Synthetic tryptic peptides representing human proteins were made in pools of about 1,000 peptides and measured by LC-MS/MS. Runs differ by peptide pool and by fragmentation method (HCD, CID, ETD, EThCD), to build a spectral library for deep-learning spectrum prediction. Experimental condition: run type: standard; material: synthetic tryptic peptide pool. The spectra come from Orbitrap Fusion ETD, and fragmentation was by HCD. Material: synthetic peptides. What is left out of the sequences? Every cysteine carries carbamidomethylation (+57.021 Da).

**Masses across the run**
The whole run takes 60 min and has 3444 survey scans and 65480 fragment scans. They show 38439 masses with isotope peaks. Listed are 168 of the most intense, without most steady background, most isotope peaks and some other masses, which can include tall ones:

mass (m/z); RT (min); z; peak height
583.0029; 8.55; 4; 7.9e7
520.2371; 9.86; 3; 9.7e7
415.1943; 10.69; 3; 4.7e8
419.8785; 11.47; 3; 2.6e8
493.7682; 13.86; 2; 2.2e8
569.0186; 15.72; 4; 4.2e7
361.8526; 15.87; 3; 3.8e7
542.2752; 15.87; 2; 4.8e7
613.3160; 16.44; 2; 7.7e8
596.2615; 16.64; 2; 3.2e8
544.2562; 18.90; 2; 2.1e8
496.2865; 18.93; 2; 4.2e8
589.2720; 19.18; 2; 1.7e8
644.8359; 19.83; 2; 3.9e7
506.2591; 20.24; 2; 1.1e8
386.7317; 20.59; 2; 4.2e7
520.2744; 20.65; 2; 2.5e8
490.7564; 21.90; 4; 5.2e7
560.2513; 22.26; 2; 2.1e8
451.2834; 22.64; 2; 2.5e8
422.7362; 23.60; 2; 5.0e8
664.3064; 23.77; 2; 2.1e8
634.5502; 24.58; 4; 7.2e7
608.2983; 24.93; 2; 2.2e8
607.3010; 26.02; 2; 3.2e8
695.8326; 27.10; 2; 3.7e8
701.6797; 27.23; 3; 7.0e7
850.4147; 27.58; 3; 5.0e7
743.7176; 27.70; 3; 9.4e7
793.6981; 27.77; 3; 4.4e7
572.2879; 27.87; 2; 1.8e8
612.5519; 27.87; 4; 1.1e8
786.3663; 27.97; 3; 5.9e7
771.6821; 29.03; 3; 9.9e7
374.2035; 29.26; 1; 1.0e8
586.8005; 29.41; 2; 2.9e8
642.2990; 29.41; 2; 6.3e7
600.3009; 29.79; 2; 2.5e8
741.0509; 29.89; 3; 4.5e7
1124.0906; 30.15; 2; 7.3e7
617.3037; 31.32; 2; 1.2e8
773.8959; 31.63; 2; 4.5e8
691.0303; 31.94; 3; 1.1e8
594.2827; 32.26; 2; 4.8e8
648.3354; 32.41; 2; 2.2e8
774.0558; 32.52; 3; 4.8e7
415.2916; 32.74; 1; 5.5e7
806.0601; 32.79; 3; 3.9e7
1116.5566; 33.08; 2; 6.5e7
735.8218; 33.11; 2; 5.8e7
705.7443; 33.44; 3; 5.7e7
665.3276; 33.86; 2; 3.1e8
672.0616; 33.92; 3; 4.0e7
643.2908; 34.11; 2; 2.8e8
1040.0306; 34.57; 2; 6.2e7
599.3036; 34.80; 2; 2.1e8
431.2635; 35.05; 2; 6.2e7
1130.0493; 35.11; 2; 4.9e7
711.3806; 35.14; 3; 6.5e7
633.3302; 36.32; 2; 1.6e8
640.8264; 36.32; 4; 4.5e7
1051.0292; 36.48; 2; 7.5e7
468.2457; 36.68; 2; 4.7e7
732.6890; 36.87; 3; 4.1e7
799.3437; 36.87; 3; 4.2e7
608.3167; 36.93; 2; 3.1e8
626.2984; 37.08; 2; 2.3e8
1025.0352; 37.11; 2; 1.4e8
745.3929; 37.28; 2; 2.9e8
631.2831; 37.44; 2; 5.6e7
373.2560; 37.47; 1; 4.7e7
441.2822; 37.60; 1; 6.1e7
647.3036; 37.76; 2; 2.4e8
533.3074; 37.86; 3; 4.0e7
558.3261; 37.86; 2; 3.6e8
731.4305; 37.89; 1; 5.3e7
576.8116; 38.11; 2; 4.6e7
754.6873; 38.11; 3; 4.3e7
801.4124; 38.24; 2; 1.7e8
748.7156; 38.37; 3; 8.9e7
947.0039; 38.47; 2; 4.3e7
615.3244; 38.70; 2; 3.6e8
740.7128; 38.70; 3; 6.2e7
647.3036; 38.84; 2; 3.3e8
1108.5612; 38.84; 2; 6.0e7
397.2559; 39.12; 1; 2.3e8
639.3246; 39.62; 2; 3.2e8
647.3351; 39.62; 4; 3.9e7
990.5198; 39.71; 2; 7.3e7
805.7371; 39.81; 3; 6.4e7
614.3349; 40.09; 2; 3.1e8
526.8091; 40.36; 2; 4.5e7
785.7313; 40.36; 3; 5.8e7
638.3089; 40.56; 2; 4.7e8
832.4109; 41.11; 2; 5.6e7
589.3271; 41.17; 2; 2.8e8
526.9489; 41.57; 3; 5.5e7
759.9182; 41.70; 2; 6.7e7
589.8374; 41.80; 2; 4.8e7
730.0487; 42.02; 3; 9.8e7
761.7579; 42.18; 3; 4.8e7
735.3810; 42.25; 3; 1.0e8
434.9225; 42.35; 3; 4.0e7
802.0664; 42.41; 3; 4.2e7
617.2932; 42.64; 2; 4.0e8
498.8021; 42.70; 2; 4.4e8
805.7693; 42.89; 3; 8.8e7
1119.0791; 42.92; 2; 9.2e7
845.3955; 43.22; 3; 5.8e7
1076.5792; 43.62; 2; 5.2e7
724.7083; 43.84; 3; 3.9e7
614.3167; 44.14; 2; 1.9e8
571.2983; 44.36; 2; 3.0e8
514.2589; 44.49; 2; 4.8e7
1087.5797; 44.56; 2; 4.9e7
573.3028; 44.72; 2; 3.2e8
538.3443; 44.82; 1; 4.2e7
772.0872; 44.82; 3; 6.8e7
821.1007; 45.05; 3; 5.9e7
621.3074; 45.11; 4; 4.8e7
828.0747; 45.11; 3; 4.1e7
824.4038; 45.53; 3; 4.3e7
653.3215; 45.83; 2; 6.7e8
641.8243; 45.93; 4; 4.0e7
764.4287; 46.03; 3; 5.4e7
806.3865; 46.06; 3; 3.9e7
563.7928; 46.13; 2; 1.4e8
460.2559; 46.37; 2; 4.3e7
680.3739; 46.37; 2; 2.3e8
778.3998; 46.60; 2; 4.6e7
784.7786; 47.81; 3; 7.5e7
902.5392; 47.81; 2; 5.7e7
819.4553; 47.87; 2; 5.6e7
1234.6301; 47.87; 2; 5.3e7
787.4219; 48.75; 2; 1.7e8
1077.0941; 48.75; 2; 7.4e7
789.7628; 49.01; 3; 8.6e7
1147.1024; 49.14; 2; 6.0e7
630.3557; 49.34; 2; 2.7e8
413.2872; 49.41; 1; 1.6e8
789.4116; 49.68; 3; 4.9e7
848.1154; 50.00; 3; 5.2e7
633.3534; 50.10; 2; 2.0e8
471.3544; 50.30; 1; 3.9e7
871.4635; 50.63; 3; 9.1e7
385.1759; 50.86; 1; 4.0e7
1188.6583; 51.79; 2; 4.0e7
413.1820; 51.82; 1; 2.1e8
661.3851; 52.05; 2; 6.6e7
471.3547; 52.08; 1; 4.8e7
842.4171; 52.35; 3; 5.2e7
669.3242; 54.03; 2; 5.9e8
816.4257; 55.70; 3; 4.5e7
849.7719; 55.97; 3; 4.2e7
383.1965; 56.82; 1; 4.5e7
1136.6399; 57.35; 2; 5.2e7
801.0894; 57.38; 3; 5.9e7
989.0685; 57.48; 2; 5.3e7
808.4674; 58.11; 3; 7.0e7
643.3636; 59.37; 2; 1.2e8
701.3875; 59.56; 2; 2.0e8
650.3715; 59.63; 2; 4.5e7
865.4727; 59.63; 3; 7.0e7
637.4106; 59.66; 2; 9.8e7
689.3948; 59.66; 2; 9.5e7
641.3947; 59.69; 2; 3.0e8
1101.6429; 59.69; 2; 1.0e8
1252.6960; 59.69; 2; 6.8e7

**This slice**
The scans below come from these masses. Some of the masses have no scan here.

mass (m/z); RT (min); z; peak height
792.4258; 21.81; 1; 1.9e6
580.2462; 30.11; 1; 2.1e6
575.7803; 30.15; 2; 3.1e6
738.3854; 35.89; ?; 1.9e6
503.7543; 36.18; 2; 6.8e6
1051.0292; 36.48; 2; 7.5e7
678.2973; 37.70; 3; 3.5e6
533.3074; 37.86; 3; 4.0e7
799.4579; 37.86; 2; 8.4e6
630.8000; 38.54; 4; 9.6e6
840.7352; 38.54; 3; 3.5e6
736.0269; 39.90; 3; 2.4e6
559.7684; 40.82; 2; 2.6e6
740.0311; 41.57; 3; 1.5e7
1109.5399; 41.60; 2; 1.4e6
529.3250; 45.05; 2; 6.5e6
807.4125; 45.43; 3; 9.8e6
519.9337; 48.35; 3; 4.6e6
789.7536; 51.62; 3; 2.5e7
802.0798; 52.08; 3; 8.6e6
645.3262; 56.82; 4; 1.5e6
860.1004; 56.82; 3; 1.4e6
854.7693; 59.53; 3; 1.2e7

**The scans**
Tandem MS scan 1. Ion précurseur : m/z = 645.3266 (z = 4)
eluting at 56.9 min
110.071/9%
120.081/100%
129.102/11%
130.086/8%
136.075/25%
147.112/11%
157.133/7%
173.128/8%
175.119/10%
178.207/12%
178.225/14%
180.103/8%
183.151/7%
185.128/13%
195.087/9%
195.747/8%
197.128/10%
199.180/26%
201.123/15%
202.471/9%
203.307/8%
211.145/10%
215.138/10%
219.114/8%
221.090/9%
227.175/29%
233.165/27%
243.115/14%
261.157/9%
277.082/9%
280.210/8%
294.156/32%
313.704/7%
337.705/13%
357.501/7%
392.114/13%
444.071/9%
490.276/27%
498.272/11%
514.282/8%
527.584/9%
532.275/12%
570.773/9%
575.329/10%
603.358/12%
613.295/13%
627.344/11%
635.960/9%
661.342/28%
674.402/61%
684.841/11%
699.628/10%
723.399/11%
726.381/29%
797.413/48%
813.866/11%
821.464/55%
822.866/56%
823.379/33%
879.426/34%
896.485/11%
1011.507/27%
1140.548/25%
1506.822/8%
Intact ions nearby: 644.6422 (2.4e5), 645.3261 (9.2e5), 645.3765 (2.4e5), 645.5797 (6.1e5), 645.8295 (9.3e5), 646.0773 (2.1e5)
Best hit: GHVPVLAFIM[+15.9949]EDLEDVALDHVDK
How sure: secure
Peak annotations:
147.112 → y1
498.272 → y4
613.295 → y5
726.381 → y6
797.413 → y7
896.485 → y8
1011.507 → y9
1140.548 → y10
570.773 → y10^2
684.841 → y12^2
822.866 → y14^2
879.426 → y15^2
195.087 → b2
294.156 → b3
490.276 → b5
603.358 → b6
674.402 → b7
337.705 → b7^2
821.464 → b8
129.102 → y1-H2O
130.086 → y1-NH3
813.866 → y14-H2O^2
157.133 → internal-LA-CO
185.128 → internal-LA
197.128 → internal-VP
219.114 → internal-AF
233.165 → internal-FI-CO
261.157 → internal-FI
277.082 → internal-M[+15.9949]E
392.114 → internal-M[+15.9949]ED
110.071 → Imm-H
120.081 → Imm-F
823.379 → y14^2 iso1

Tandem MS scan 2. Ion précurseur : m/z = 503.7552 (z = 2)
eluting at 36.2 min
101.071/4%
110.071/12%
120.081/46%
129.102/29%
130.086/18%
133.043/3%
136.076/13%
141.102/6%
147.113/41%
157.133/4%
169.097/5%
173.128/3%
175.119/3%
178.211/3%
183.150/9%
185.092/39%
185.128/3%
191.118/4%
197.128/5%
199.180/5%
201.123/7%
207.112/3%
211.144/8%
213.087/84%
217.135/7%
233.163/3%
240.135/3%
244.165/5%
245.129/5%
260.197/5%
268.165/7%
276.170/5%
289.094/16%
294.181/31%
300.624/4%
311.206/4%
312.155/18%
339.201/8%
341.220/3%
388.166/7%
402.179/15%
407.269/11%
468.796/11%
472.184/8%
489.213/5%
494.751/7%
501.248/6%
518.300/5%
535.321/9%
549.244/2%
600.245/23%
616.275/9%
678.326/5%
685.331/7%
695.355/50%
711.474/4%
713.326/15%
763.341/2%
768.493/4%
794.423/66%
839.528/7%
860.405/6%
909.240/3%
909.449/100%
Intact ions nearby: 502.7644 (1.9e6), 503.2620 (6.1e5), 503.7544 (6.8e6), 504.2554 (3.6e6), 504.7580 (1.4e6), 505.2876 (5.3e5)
Best hit: PDVCQLFK
How sure: secure
Peak annotations:
147.113 → y1
294.181 → y2
407.269 → y3
535.321 → y4
268.165 → y4^2
695.355 → y5
794.423 → y6
909.449 → y7
213.087 → b2
312.155 → b3
472.184 → b4
600.245 → b5
713.326 → b6
129.102 → y1-H2O
130.086 → y1-NH3
276.170 → y2-H2O
518.300 → y4-NH3
678.326 → y5-NH3
185.092 → a2
685.331 → a6
494.751 → p-H2O^2
289.094 → internal-CQ
388.166 → internal-VCQ
402.179 → internal-CQL
501.248 → internal-VCQL
549.244 → internal-CQLF
101.071 → Imm-Q
120.081 → Imm-F
133.043 → Imm-C(cam)

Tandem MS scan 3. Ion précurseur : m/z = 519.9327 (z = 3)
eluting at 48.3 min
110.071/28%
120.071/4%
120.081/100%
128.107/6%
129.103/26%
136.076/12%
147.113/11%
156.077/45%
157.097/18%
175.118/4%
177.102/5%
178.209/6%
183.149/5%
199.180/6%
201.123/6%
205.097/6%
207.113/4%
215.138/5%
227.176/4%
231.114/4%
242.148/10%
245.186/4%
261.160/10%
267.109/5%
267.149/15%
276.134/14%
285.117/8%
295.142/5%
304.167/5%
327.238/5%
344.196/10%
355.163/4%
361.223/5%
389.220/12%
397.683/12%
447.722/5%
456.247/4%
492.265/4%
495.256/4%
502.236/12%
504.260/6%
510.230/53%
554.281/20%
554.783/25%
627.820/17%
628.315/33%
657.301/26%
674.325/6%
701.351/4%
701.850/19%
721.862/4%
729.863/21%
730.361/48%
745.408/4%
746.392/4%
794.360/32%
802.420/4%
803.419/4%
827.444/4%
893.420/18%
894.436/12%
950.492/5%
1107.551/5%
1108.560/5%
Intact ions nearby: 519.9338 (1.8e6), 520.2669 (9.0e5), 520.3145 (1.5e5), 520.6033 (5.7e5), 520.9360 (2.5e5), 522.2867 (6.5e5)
Best hit: VGFFTLVHFPQEH
How sure: secure
Peak annotations:
156.077 → y1
285.117 → y2
510.230 → y4
657.301 → y5
794.360 → y6
397.683 → y6^2
893.420 → y7
1107.551 → y9
554.281 → y9^2
627.820 → y10^2
701.351 → y11^2
729.863 → y12^2
157.097 → b2
304.167 → b3
701.850 → b12^2
267.109 → y2-H2O
129.103 → a2
177.102 → internal-GF-CO
205.097 → internal-GF
215.138 → internal-TL
267.149 → internal-FF-CO
295.142 → internal-FF
355.163 → internal-PQE
502.236 → internal-FPQE
110.071 → Imm-H
120.081 → Imm-F
554.783 → y9^2 iso1
894.436 → y7 iso1
1108.560 → y9 iso1

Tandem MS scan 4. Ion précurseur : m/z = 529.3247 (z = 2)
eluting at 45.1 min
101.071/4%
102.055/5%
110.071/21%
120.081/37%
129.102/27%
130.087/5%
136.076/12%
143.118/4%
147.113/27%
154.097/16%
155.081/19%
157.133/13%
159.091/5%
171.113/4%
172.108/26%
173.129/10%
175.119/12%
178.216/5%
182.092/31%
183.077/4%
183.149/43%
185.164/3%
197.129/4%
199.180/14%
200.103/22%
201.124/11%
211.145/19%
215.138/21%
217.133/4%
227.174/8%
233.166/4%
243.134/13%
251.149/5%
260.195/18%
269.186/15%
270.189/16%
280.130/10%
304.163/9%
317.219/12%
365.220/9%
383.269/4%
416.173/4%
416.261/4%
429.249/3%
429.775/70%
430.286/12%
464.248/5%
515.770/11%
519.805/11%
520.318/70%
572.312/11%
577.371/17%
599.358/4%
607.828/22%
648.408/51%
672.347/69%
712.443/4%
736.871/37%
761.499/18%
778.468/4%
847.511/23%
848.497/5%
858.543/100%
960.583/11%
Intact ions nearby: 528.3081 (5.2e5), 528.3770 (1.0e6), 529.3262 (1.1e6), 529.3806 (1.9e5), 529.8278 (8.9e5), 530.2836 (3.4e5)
Best hit: QAPIAFLGLK
How sure: secure
Peak annotations:
147.113 → y1
260.195 → y2
317.219 → y3
577.371 → y5
648.408 → y6
761.499 → y7
858.543 → y8
429.775 → y8^2
200.103 → b2
129.102 → y1-H2O
130.087 → y1-NH3
182.092 → b2-H2O
183.077 → b2-NH3
280.130 → b3-NH3
464.248 → b5-NH3
101.071 → a1
172.108 → a2
520.318 → p-H2O^2
143.118 → internal-LG-CO
171.113 → internal-LG
183.149 → internal-PI-CO
211.145 → internal-PI
429.249 → internal-PIAF
599.358 → internal-PIAFLG
120.081 → Imm-F

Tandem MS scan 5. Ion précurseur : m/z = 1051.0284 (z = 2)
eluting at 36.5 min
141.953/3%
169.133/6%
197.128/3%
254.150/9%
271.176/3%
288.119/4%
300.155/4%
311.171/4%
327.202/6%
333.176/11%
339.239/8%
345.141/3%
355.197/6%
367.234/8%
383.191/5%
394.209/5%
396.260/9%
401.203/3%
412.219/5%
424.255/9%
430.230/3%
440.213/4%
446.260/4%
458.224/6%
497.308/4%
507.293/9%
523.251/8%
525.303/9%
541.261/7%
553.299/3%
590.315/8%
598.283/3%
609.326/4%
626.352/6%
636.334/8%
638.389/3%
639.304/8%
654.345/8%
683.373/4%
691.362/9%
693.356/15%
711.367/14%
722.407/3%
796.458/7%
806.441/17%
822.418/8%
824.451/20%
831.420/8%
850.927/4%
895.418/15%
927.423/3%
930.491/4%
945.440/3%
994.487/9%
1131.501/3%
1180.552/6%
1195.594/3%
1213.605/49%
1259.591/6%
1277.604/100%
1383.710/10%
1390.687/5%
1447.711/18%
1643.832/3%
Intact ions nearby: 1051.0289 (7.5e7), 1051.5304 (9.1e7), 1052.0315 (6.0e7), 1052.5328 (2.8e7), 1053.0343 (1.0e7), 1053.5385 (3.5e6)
Best hit: IGETGPVGLPGEVGM[+15.9949]TGSIGEK
How sure: secure
Peak annotations:
333.176 → y3
446.260 → y4
590.315 → y6
691.362 → y7
895.418 → y9
994.487 → y10
1180.552 → y12
1277.604 → y13
639.304 → y13^2
1390.687 → y14
1447.711 → y15
1643.832 → y17
822.418 → y17^2
850.927 → y18^2
300.155 → b3
401.203 → b4
458.224 → b5
654.345 → b7
711.367 → b8
824.451 → b9
831.420 → y9-CH4SO
930.491 → y10-CH4SO
1213.605 → y13-CH4SO
1259.591 → y13-H2O
1383.710 → y15-CH4SO
383.191 → b4-H2O
440.213 → b5-H2O
636.334 → b7-H2O
693.356 → b8-H2O
806.441 → b9-H2O
430.230 → a5
626.352 → a7
683.373 → a8
796.458 → a9
169.133 → internal-PV-CO
197.128 → internal-PV
254.150 → internal-GPV
288.119 → internal-GET
311.171 → internal-GPVG
345.141 → internal-GETG
355.197 → internal-TGPV
367.234 → internal-PVGL

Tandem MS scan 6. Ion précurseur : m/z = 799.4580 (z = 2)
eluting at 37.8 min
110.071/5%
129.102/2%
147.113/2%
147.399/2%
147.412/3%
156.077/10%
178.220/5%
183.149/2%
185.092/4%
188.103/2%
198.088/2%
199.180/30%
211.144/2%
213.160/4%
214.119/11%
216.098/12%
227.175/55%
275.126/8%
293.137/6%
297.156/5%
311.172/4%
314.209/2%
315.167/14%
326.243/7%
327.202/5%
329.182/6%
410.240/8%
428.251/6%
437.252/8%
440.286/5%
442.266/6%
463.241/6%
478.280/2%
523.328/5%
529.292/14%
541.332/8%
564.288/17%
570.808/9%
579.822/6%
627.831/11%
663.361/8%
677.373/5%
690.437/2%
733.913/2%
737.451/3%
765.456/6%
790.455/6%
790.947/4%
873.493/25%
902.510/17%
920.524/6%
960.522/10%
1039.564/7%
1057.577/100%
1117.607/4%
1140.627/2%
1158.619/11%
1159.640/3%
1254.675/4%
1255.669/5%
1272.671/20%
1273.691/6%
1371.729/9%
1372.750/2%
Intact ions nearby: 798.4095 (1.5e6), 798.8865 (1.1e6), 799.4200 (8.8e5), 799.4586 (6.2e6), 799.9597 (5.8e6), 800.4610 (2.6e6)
Best hit: ILVNTPSPLVTGLHH
How sure: secure
Peak annotations:
156.077 → y1
293.137 → y2
463.241 → y4
564.288 → y5
663.361 → y6
873.493 → y8
437.252 → y8^2
960.522 → y9
1057.577 → y10
529.292 → y10^2
1158.619 → y11
579.822 → y11^2
1272.671 → y12
1371.729 → y13
227.175 → b2
326.243 → b3
440.286 → b4
541.332 → b5
275.126 → y2-H2O
428.251 → y8-H2O^2
1039.564 → y10-H2O
1140.627 → y11-H2O
570.808 → y11-H2O^2
1254.675 → y12-H2O
627.831 → y12-H2O^2
677.373 → y13-H2O^2
733.913 → y14-H2O^2
523.328 → b5-H2O
199.180 → a2
790.455 → p-H2O^2
790.947 → p-NH3^2
183.149 → internal-PL-CO
185.092 → internal-PS
188.103 → internal-NT-CO
198.088 → internal-NT-H2O
211.144 → internal-PL
213.160 → internal-LV
214.119 → internal-VN
216.098 → internal-NT
297.156 → internal-VNT-H2O
314.209 → internal-LVT
315.167 → internal-VNT
327.202 → internal-LVN
110.071 → Imm-H
1159.640 → y11 iso1
1255.669 → y12-H2O iso1
1273.691 → y12 iso1
1372.750 → y13 iso1

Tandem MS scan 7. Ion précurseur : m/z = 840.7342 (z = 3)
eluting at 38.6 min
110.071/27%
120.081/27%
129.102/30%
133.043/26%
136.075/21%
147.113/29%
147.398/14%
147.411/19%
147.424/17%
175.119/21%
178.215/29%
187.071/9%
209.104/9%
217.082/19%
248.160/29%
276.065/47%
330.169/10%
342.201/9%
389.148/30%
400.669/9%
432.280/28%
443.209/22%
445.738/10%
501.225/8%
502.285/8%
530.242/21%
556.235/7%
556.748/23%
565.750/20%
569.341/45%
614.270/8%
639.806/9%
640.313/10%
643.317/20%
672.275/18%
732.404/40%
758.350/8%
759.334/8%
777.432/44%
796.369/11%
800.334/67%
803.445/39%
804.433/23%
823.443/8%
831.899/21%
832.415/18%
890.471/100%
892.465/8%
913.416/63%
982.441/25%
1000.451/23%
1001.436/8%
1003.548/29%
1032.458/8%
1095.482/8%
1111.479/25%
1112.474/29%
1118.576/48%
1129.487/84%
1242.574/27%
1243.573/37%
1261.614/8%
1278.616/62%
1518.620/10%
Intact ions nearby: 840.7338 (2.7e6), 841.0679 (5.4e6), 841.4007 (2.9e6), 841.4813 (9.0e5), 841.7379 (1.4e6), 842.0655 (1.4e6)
Best hit: ADFSHNQISEICDLSAYHALTK
How sure: secure
Peak annotations:
147.113 → y1
248.160 → y2
432.280 → y4
569.341 → y5
732.404 → y6
803.445 → y7
890.471 → y8
445.738 → y8^2
1003.548 → y9
502.285 → y9^2
1118.576 → y10
1278.616 → y11
639.806 → y11^2
187.071 → b2
672.275 → b6
800.334 → b7
400.669 → b7^2
913.416 → b8
1000.451 → b9
1129.487 → b10
1242.574 → b11
129.102 → y1-H2O
982.441 → b9-H2O
1111.479 → b10-H2O
1112.474 → b10-NH3
556.235 → b10-H2O^2
209.104 → internal-HA
217.082 → internal-SE
276.065 → internal-CD
330.169 → internal-ISE
389.148 → internal-ICD
443.209 → internal-AYHA
110.071 → Imm-H
120.081 → Imm-F
133.043 → Imm-C(cam)
136.075 → Imm-Y
640.313 → y11^2 iso1
1243.573 → b11 iso1

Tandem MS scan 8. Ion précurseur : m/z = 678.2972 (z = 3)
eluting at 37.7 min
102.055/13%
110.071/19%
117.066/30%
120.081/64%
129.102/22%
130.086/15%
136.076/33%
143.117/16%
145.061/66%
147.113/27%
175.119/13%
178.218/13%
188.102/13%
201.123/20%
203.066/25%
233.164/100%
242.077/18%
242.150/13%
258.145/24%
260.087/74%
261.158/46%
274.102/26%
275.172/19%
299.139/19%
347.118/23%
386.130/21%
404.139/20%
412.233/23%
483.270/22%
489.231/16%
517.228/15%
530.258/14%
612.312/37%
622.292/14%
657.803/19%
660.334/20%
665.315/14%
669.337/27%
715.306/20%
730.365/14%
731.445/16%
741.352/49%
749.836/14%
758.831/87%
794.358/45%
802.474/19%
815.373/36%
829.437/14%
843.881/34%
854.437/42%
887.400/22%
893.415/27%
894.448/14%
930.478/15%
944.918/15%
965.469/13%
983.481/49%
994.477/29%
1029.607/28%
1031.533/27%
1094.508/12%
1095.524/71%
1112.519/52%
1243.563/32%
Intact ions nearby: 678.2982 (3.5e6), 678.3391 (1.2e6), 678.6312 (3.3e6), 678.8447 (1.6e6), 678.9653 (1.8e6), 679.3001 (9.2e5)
Best hit: SGDSGISDAMEELEEAHQK
How sure: secure
Peak annotations:
147.113 → y1
275.172 → y2
412.233 → y3
483.270 → y4
612.312 → y5
741.352 → y6
854.437 → y7
983.481 → y8
1112.519 → y9
1243.563 → y10
622.292 → y10^2
657.803 → y11^2
715.306 → y12^2
758.831 → y13^2
815.373 → y14^2
843.881 → y15^2
887.400 → y16^2
944.918 → y17^2
145.061 → b2
260.087 → b3
347.118 → b4
404.139 → b5
517.228 → b6
129.102 → y1-H2O
130.086 → y1-NH3
258.145 → y2-NH3
965.469 → y8-H2O
1094.508 → y9-H2O
749.836 → y13-H2O^2
242.077 → b3-H2O
386.130 → b5-H2O
117.066 → a2
489.231 → a6
201.123 → internal-IS
203.066 → internal-DS
274.102 → internal-SDA
102.055 → Imm-E
110.071 → Imm-H

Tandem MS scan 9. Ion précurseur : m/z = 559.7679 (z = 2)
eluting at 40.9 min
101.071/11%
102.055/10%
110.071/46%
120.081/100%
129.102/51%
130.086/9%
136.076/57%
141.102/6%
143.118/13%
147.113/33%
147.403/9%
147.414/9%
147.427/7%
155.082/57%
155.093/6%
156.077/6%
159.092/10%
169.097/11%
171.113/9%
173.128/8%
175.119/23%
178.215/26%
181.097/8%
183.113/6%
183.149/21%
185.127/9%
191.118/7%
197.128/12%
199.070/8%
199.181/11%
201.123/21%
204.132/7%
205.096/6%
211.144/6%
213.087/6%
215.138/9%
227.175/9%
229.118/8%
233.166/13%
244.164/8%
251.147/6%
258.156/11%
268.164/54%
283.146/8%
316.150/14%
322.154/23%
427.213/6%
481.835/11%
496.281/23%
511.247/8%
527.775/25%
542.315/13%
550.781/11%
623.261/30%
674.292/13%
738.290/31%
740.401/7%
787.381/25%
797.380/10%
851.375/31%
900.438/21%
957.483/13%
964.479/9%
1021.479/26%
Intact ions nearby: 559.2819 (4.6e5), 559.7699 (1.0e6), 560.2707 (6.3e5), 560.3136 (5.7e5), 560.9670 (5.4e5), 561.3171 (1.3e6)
Best hit: PGLLDWDM[+15.9949]R
How sure: secure
Peak annotations:
175.119 → y1
322.154 → y2
623.261 → y4
738.290 → y5
851.375 → y6
1021.479 → y8
511.247 → y8^2
155.082 → b2
268.164 → b3
496.281 → b5
797.380 → b7
258.156 → y2-CH4SO
674.292 → y5-CH4SO
787.381 → y6-CH4SO
957.483 → y8-CH4SO
527.775 → p-CH4SO^2
159.092 → Imm-W

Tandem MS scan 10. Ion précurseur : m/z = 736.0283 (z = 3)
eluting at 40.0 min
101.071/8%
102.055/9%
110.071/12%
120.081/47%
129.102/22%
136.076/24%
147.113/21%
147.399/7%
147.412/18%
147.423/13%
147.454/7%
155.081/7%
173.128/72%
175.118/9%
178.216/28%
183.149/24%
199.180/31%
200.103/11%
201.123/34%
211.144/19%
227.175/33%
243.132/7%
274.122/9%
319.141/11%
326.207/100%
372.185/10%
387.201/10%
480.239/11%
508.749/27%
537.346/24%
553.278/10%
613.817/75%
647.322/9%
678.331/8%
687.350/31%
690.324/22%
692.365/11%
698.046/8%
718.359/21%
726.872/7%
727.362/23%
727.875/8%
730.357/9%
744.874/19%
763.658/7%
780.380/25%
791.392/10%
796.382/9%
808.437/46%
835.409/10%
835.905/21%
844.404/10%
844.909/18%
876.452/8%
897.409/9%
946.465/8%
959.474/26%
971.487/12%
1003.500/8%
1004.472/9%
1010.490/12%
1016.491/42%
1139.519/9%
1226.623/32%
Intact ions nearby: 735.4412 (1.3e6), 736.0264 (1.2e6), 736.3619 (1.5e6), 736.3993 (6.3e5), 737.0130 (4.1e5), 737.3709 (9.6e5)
Best hit: VNGTFQADFPLGPATHGGTYR
How sure: secure
Peak annotations:
175.118 → y1
553.278 → y5
690.324 → y6
791.392 → y7
959.474 → y9
480.239 → y9^2
1016.491 → y10
508.749 → y10^2
1226.623 → y12
613.817 → y12^2
687.350 → y13^2
744.874 → y14^2
780.380 → y15^2
844.404 → y16^2
372.185 → b4
647.322 → b6
718.359 → b7
387.201 → y7-H2O^2
678.331 → y13-H2O^2
835.409 → y16-H2O^2
835.905 → y16-NH3^2
730.357 → p-NH3^3
155.081 → internal-GP
183.149 → internal-PL-CO
200.103 → internal-QA
211.144 → internal-PL
101.071 → Imm-Q
110.071 → Imm-H
120.081 → Imm-F
136.076 → Imm-Y
844.909 → y16^2 iso1

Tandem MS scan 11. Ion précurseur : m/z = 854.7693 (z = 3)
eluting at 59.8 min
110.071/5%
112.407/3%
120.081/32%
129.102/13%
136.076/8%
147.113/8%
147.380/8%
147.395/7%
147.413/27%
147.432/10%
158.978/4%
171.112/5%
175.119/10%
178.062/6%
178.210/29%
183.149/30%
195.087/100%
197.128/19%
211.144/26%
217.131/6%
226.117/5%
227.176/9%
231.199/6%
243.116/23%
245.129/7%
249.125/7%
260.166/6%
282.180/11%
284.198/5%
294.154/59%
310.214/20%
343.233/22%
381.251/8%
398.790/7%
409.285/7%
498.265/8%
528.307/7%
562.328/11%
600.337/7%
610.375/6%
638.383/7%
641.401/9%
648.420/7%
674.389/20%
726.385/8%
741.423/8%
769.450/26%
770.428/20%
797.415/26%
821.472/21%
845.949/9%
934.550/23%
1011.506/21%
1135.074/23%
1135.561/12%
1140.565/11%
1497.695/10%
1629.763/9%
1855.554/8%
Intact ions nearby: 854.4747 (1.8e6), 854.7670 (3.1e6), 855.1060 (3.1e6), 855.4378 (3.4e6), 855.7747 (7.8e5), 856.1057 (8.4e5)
Relative to scan 1, this peptide measures about 15.99 Da lighter. Recurring here: that scan's b7, b8, y1, y4, y6, y7, y9 and y10.
Best hit: GHVPVLAFIMEDLEDVALDHVDK
How sure: secure
Peak annotations:
147.113 → y1
498.265 → y4
726.385 → y6
797.415 → y7
1011.506 → y9
1140.565 → y10
1497.695 → y13
1135.074 → y20^2
195.087 → b2
294.154 → b3
674.389 → b7
821.472 → b8
934.550 → b9
129.102 → y1-H2O
171.112 → internal-VA
197.128 → internal-VP
245.129 → internal-IM
284.198 → internal-VLA
310.214 → internal-PVL
381.251 → internal-PVLA
409.285 → internal-VPVL
641.401 → internal-PVLAFI
110.071 → Imm-H
120.081 → Imm-F
1135.561 → y20^2 iso1

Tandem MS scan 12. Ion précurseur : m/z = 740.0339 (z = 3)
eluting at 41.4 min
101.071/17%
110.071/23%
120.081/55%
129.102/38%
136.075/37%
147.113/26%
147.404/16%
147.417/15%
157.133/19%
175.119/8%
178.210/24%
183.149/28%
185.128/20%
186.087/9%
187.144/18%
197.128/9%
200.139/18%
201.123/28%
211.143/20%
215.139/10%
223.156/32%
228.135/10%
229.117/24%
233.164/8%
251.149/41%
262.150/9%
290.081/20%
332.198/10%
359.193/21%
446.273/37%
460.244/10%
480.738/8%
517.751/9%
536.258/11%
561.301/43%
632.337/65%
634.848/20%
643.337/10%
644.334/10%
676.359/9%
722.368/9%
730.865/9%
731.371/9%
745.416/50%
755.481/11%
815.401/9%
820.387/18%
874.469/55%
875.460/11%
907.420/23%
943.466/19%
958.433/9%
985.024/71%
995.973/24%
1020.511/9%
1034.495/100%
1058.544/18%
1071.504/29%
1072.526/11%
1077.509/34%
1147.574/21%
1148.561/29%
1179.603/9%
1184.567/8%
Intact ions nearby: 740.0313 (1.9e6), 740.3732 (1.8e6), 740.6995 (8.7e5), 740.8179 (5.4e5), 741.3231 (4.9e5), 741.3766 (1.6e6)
Best hit: LDASKENGAGQICELADALSR
How sure: secure
Peak annotations:
175.119 → y1
262.150 → y2
446.273 → y4
561.301 → y5
632.337 → y6
745.416 → y7
874.469 → y8
1034.495 → y9
517.751 → y9^2
1147.574 → y10
730.865 → y14^2
229.117 → b2
644.334 → b6
815.401 → b8
943.466 → b10
1071.504 → b11
536.258 → b11^2
1184.567 → b12
820.387 → b16-H2O^2
201.123 → a2
157.133 → internal-LA-CO
185.128 → internal-LA
186.087 → internal-GQ
290.081 → internal-CE
101.071 → Imm-Q
731.371 → y14^2 iso1
875.460 → y8 iso1
1148.561 → y10 iso1

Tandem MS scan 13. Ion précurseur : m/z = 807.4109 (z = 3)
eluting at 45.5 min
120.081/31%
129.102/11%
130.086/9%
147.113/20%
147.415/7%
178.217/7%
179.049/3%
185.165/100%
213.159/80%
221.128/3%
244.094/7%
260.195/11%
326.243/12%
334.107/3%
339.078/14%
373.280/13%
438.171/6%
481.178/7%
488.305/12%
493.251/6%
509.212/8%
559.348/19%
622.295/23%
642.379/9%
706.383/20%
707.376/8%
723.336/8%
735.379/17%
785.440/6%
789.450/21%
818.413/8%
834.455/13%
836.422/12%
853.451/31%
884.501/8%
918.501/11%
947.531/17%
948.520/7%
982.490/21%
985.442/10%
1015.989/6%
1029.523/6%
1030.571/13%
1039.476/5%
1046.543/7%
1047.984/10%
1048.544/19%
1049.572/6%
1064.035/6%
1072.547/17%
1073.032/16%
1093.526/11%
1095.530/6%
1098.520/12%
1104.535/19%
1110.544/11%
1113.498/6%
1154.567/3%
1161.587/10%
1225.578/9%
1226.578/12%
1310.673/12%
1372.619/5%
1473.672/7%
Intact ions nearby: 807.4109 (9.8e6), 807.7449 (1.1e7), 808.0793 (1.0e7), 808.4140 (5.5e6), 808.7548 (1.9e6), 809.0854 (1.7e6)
Best hit: IVIAGNHELTFDQEFM[+15.9949]ADLIK
How sure: secure
Peak annotations:
147.113 → y1
260.195 → y2
373.280 → y3
488.305 → y4
559.348 → y5
706.383 → y6
853.451 → y7
982.490 → y8
1110.544 → y9
1225.578 → y10
1372.619 → y11
1473.672 → y12
1047.984 → y18^2
1104.535 → y19^2
213.159 → b2
326.243 → b3
834.455 → b8
947.531 → b9
1310.673 → b12
129.102 → y1-H2O
130.086 → y1-NH3
642.379 → y6-CH4SO
789.450 → y7-CH4SO
836.422 → y7-NH3
918.501 → y8-CH4SO
1046.543 → y9-CH4SO
1093.526 → y9-NH3
1161.587 → y10-CH4SO
1015.989 → y18-CH4SO^2
1039.476 → y18-NH3^2
1072.547 → y19-CH4SO^2
1095.530 → y19-H2O^2
1030.571 → b10-H2O
185.165 → a2
244.094 → internal-DQ
334.107 → internal-M[+15.9949]AD
438.171 → internal-GNHE
481.178 → internal-FM[+15.9949]AD
120.081 → Imm-F
707.376 → y6 iso1
948.520 → b9 iso1
1073.032 → y19-CH4SO^2 iso1
1226.578 → y10 iso1

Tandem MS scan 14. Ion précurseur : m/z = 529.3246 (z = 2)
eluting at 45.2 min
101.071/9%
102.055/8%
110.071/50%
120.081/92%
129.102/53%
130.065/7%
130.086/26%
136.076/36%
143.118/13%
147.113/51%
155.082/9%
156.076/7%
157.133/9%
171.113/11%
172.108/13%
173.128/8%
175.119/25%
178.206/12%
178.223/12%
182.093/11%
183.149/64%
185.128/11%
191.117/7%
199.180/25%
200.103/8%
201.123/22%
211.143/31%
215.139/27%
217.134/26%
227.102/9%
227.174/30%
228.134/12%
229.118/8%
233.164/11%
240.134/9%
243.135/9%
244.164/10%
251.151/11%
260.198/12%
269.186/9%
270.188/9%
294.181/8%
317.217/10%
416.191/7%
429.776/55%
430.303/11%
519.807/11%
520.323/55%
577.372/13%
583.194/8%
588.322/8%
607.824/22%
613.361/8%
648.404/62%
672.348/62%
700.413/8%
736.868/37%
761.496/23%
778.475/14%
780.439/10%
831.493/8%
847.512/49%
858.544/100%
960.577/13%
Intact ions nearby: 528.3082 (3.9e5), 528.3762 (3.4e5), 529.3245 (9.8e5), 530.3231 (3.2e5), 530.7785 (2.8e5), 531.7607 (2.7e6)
Same precursor as scan 4 and at about the same time. Recurring here: that scan's y1, y2, y3, y5, y6, y7, y8 and y8^2.
Best hit: QAPIAFLGLK
How sure: secure
Peak annotations:
147.113 → y1
260.198 → y2
317.217 → y3
430.303 → y4
577.372 → y5
648.404 → y6
761.496 → y7
858.544 → y8
429.776 → y8^2
200.103 → b2
129.102 → y1-H2O
130.086 → y1-NH3
182.093 → b2-H2O
780.439 → b8-H2O
101.071 → a1
172.108 → a2
520.323 → p-H2O^2
120.081 → Imm-F

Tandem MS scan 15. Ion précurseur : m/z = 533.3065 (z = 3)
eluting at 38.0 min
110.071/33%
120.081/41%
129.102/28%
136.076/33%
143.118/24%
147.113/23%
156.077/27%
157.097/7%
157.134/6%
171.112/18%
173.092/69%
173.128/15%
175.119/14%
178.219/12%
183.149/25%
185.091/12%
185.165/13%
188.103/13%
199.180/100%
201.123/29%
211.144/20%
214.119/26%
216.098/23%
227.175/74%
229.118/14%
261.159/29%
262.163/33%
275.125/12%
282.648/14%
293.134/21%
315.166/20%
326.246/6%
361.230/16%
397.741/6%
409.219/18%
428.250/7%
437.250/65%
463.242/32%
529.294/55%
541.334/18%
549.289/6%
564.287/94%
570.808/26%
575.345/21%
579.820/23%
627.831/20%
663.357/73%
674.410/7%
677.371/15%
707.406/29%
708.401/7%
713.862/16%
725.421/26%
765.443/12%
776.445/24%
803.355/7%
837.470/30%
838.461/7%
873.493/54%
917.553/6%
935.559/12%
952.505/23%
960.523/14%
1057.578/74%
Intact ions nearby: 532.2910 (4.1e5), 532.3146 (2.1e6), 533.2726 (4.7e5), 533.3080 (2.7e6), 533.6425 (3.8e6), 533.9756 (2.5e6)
Same neutral mass as scan 6, in a different charge state and at about the same time. The peaks in common include scan 6's y5, y6, y8, y8^2, y9, y10, y10^2 and y11^2.
Best hit: ILVNTPSPLVTGLHH
How sure: secure
Peak annotations:
156.077 → y1
293.134 → y2
463.242 → y4
564.287 → y5
282.648 → y5^2
663.357 → y6
776.445 → y7
873.493 → y8
437.250 → y8^2
960.523 → y9
1057.578 → y10
529.294 → y10^2
579.820 → y11^2
227.175 → b2
326.246 → b3
541.334 → b5
725.421 → b7
935.559 → b9
275.125 → y2-H2O
428.250 → y8-H2O^2
570.808 → y11-H2O^2
627.831 → y12-H2O^2
677.371 → y13-H2O^2
707.406 → b7-H2O
708.401 → b7-NH3
917.553 → b9-H2O
199.180 → a2
143.118 → internal-GL-CO
157.097 → internal-PS-CO
171.112 → internal-GL
173.128 → internal-VT-CO
183.149 → internal-PL-CO
185.091 → internal-PS
188.103 → internal-NT-CO
201.123 → internal-VT
211.144 → internal-PL
214.119 → internal-VN
216.098 → internal-NT
315.166 → internal-VNT
409.219 → internal-TGLH
110.071 → Imm-H

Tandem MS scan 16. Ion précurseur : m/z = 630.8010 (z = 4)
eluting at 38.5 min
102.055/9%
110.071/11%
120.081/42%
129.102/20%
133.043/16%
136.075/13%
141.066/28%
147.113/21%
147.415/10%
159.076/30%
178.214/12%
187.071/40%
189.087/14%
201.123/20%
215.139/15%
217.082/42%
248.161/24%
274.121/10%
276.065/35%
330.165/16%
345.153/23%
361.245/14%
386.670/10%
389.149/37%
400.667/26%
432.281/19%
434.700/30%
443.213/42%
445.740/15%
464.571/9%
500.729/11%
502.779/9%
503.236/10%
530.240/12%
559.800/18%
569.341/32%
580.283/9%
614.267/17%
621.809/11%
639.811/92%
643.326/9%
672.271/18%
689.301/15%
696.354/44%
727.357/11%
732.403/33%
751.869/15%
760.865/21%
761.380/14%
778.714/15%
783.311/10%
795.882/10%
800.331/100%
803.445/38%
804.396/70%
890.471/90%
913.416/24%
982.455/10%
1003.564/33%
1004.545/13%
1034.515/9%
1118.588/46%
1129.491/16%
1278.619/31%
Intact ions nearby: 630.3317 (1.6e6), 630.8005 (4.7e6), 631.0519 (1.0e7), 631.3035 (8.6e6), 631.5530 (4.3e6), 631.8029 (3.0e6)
Same neutral mass as scan 7, in a different charge state and at about the same time. The peaks in common include scan 7's y6, y7, y8, y8^2, y9, y10, y11 and y11^2.
Best hit: ADFSHNQISEICDLSAYHALTK
How sure: secure
Peak annotations:
147.113 → y1
248.161 → y2
361.245 → y3
432.281 → y4
569.341 → y5
732.403 → y6
803.445 → y7
890.471 → y8
445.740 → y8^2
1003.564 → y9
1118.588 → y10
559.800 → y10^2
1278.619 → y11
639.811 → y11^2
696.354 → y12^2
464.571 → y12^3
760.865 → y13^2
804.396 → y14^2
778.714 → y20^3
187.071 → b2
672.271 → b6
800.331 → b7
400.667 → b7^2
913.416 → b8
500.729 → b9^2
1129.491 → b10
129.102 → y1-H2O
751.869 → y13-H2O^2
795.882 → y14-NH3^2
783.311 → b7-NH3
159.076 → a2
189.087 → internal-SE-CO
201.123 → internal-IS
215.139 → internal-LT
217.082 → internal-SE
274.121 → internal-IC
276.065 → internal-CD
330.165 → internal-ISE
389.149 → internal-ICD
102.055 → Imm-E
110.071 → Imm-H
120.081 → Imm-F
133.043 → Imm-C(cam)
136.075 → Imm-Y

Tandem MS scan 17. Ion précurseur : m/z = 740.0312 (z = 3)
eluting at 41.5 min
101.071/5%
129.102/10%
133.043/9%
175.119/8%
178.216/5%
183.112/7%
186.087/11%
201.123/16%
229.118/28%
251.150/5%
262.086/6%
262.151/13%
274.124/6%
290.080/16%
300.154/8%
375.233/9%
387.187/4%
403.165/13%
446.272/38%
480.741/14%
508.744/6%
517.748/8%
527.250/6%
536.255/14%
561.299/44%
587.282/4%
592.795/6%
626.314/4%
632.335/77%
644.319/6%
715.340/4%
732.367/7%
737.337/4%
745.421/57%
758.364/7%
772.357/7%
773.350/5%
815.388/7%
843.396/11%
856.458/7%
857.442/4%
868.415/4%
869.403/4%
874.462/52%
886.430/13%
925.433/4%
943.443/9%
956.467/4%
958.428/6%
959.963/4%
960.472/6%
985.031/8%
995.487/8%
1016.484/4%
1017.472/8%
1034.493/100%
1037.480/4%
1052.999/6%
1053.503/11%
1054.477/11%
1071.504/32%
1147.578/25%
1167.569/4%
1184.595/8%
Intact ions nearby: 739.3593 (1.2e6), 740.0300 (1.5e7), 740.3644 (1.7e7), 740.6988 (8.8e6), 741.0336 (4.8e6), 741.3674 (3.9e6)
Same precursor as scan 12 and at about the same time. Shared peaks include that scan's y4, y5, y6, y7, y8, y9, y9^2 and y10.
Best hit: LDASKENGAGQICELADALSR
How sure: secure
Peak annotations:
175.119 → y1
262.151 → y2
375.233 → y3
446.272 → y4
561.299 → y5
632.335 → y6
745.421 → y7
874.462 → y8
1034.493 → y9
517.748 → y9^2
1147.578 → y10
959.963 → y18^2
995.487 → y19^2
1052.999 → y20^2
229.118 → b2
300.154 → b3
387.187 → b4
644.319 → b6
758.364 → b7
815.388 → b8
886.430 → b9
943.443 → b10
1071.504 → b11
536.255 → b11^2
1184.595 → b12
592.795 → b12^2
737.337 → b14^2
856.458 → y8-H2O
857.442 → y8-NH3
1016.484 → y9-H2O
1017.472 → y9-NH3
508.744 → y9-H2O^2
843.396 → y16-H2O^2
626.314 → b6-H2O
868.415 → b9-H2O
869.403 → b9-NH3
925.433 → b10-H2O
1053.503 → b11-H2O
1054.477 → b11-NH3
527.250 → b11-H2O^2
1167.569 → b12-NH3
201.123 → a2
186.087 → internal-GQ
262.086 → internal-CE-CO
274.124 → internal-IC
290.080 → internal-CE
403.165 → internal-ICE
101.071 → Imm-Q
133.043 → Imm-C(cam)
960.472 → y18^2 iso1

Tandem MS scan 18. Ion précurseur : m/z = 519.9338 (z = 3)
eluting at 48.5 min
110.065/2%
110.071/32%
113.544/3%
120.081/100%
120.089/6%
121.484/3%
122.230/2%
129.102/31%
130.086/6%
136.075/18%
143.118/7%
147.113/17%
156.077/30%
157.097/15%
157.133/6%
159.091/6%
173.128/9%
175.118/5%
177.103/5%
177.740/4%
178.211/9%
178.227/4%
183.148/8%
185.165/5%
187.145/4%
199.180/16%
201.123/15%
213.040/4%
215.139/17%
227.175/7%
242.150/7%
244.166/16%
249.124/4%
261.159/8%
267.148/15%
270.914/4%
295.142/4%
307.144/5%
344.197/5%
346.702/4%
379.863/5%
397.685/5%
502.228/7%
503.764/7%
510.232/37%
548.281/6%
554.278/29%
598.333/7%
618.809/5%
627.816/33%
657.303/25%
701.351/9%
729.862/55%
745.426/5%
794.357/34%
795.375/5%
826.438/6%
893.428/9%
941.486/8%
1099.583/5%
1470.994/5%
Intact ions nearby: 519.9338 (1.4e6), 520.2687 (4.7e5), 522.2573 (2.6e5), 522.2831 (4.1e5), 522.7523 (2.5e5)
The same precursor as scan 3 and at about the same time. Recurring here: that scan's y5, y6, y6^2, y7, y9^2, y10^2, y11^2 and y12^2.
Best hit: VGFFTLVHFPQEH
How sure: secure
Peak annotations:
156.077 → y1
510.232 → y4
657.303 → y5
794.357 → y6
397.685 → y6^2
893.428 → y7
503.764 → y8^2
554.278 → y9^2
627.816 → y10^2
701.351 → y11^2
729.862 → y12^2
157.097 → b2
618.809 → y10-H2O^2
129.102 → a2
187.145 → internal-TL-CO
215.139 → internal-TL
249.124 → internal-FT
267.148 → internal-FF-CO
295.142 → internal-FF
502.228 → internal-FPQE
110.071 → Imm-H
120.081 → Imm-F

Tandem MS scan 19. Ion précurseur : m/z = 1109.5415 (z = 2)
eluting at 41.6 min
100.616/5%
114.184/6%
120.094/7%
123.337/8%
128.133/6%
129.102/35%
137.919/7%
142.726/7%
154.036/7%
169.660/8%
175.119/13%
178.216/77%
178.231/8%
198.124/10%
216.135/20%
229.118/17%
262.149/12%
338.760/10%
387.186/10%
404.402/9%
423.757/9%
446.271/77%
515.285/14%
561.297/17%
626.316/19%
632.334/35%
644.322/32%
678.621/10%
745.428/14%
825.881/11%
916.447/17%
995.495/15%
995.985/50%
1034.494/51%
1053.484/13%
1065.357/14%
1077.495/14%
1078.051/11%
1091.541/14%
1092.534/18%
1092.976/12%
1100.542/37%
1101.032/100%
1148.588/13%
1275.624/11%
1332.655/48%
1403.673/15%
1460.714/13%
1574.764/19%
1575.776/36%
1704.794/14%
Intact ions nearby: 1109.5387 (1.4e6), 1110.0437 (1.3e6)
The same neutral mass as scan 17, at another charge and at about the same time. The peaks in common include that scan's y1, y2, y4, y5, y6, y7, y9 and y19^2.
Best hit: LDASKENGAGQICELADALSR
How sure: secure
Peak annotations:
175.119 → y1
262.149 → y2
446.271 → y4
561.297 → y5
632.334 → y6
745.428 → y7
1034.494 → y9
1275.624 → y11
1332.655 → y12
1403.673 → y13
1460.714 → y14
1574.764 → y15
916.447 → y17^2
995.495 → y19^2
229.118 → b2
387.186 → b4
515.285 → b5
644.322 → b6
626.316 → b6-H2O
1053.484 → b11-H2O
1100.542 → p-H2O^2
1101.032 → p-NH3^2
198.124 → internal-SK-H2O
216.135 → internal-SK
1575.776 → y15 iso1

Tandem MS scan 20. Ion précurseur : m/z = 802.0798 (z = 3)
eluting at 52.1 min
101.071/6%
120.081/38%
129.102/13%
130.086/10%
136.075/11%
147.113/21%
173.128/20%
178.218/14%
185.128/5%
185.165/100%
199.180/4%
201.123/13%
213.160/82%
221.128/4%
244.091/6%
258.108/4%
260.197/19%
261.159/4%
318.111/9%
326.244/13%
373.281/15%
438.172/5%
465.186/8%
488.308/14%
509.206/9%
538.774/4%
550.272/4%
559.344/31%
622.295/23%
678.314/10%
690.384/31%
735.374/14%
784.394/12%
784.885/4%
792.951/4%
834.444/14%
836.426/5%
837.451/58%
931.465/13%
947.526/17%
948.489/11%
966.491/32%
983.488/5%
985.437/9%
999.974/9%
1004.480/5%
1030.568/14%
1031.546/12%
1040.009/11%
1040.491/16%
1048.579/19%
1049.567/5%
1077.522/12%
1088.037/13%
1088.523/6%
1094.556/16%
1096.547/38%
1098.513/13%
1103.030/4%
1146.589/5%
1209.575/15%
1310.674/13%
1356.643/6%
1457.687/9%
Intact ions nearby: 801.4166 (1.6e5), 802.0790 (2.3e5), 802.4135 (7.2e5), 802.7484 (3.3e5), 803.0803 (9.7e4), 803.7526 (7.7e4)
Relative to scan 13, this peptide measures about 15.99 Da lighter. Recurring here: that scan's b8, b9, b12, y1, y2, y3, y4 and y5. Shifted by that mass: that scan's y6 to 690.384, y7 to 837.451, y8 to 966.491, y9 to 1094.556, y10 to 1209.575.
Best hit: IVIAGNHELTFDQEFMADLIK
How sure: secure
Peak annotations:
147.113 → y1
260.197 → y2
373.281 → y3
488.308 → y4
559.344 → y5
690.384 → y6
837.451 → y7
966.491 → y8
1094.556 → y9
1209.575 → y10
1356.643 → y11
1457.687 → y12
1004.480 → y17^2
1040.009 → y18^2
1096.547 → y19^2
213.160 → b2
326.244 → b3
834.444 → b8
947.526 → b9
1048.579 → b10
1310.674 → b12
784.394 → b14^2
129.102 → y1-H2O
130.086 → y1-NH3
948.489 → y8-H2O
1077.522 → y9-NH3
538.774 → y9-H2O^2
1088.037 → y19-NH3^2
1030.568 → b10-H2O
1031.546 → b10-NH3
185.165 → a2
185.128 → internal-IA
244.091 → internal-DQ
258.108 → internal-QE
318.111 → internal-MAD
438.172 → internal-GNHE
465.186 → internal-FMAD
101.071 → Imm-Q
120.081 → Imm-F
784.885 → b14^2 iso1
1049.567 → b10 iso1
1088.523 → y19-NH3^2 iso1

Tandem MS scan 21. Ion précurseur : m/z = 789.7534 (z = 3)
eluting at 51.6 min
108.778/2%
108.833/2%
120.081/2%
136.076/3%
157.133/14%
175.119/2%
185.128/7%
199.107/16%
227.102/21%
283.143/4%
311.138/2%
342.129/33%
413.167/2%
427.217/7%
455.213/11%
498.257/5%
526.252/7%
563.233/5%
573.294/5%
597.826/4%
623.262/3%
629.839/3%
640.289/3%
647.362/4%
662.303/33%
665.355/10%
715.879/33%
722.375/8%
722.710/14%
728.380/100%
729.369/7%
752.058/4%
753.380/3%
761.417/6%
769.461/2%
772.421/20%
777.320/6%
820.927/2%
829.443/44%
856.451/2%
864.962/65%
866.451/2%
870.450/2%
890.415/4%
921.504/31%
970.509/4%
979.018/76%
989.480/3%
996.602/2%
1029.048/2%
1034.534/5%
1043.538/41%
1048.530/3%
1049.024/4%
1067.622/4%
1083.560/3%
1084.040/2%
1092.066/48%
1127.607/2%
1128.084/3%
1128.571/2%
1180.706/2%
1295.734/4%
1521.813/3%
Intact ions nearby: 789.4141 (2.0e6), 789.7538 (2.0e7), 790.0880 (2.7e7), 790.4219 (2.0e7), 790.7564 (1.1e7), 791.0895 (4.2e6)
Best hit: LAPEDLANLTALRVLDVGGNCR
How sure: secure
Peak annotations:
175.119 → y1
563.233 → y5
662.303 → y6
890.415 → y8
989.480 → y9
573.294 → y10^2
629.839 → y11^2
665.355 → y12^2
715.879 → y13^2
772.421 → y14^2
829.443 → y15^2
864.962 → y16^2
921.504 → y17^2
979.018 → y18^2
1043.538 → y19^2
1092.066 → y20^2
728.380 → y20^3
752.058 → y21^3
185.128 → b2
526.252 → b5
820.927 → y15-NH3^2
856.451 → y16-NH3^2
970.509 → y18-NH3^2
1034.534 → y19-H2O^2
1083.560 → y20-NH3^2
157.133 → a2
498.257 → a5
199.107 → internal-PE-CO
227.102 → internal-PE
342.129 → internal-PED
413.167 → internal-APED
455.213 → internal-PEDL
640.289 → internal-PEDLAN

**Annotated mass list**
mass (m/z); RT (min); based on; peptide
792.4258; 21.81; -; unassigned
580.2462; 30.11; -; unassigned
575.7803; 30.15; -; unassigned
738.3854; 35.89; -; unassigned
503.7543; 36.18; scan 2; PDVCQLFK
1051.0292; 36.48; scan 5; IGETGPVGLPGEVGM[+15.9949]TGSIGEK
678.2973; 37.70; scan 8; SGDSGISDAMEELEEAHQK
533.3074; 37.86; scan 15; ILVNTPSPLVTGLHH
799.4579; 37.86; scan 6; ILVNTPSPLVTGLHH
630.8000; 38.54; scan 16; ADFSHNQISEICDLSAYHALTK
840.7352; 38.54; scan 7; ADFSHNQISEICDLSAYHALTK
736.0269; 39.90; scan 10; VNGTFQADFPLGPATHGGTYR
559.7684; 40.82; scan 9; PGLLDWDM[+15.9949]R
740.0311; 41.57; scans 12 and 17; LDASKENGAGQICELADALSR
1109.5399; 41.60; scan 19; LDASKENGAGQICELADALSR
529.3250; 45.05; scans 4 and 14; QAPIAFLGLK
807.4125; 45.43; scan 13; IVIAGNHELTFDQEFM[+15.9949]ADLIK
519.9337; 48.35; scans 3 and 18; VGFFTLVHFPQEH
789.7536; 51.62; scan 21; LAPEDLANLTALRVLDVGGNCR
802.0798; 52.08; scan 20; IVIAGNHELTFDQEFMADLIK
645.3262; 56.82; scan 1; GHVPVLAFIM[+15.9949]EDLEDVALDHVDK
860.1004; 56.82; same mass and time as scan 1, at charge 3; GHVPVLAFIM[+15.9949]EDLEDVALDHVDK
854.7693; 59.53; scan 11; GHVPVLAFIMEDLEDVALDHVDK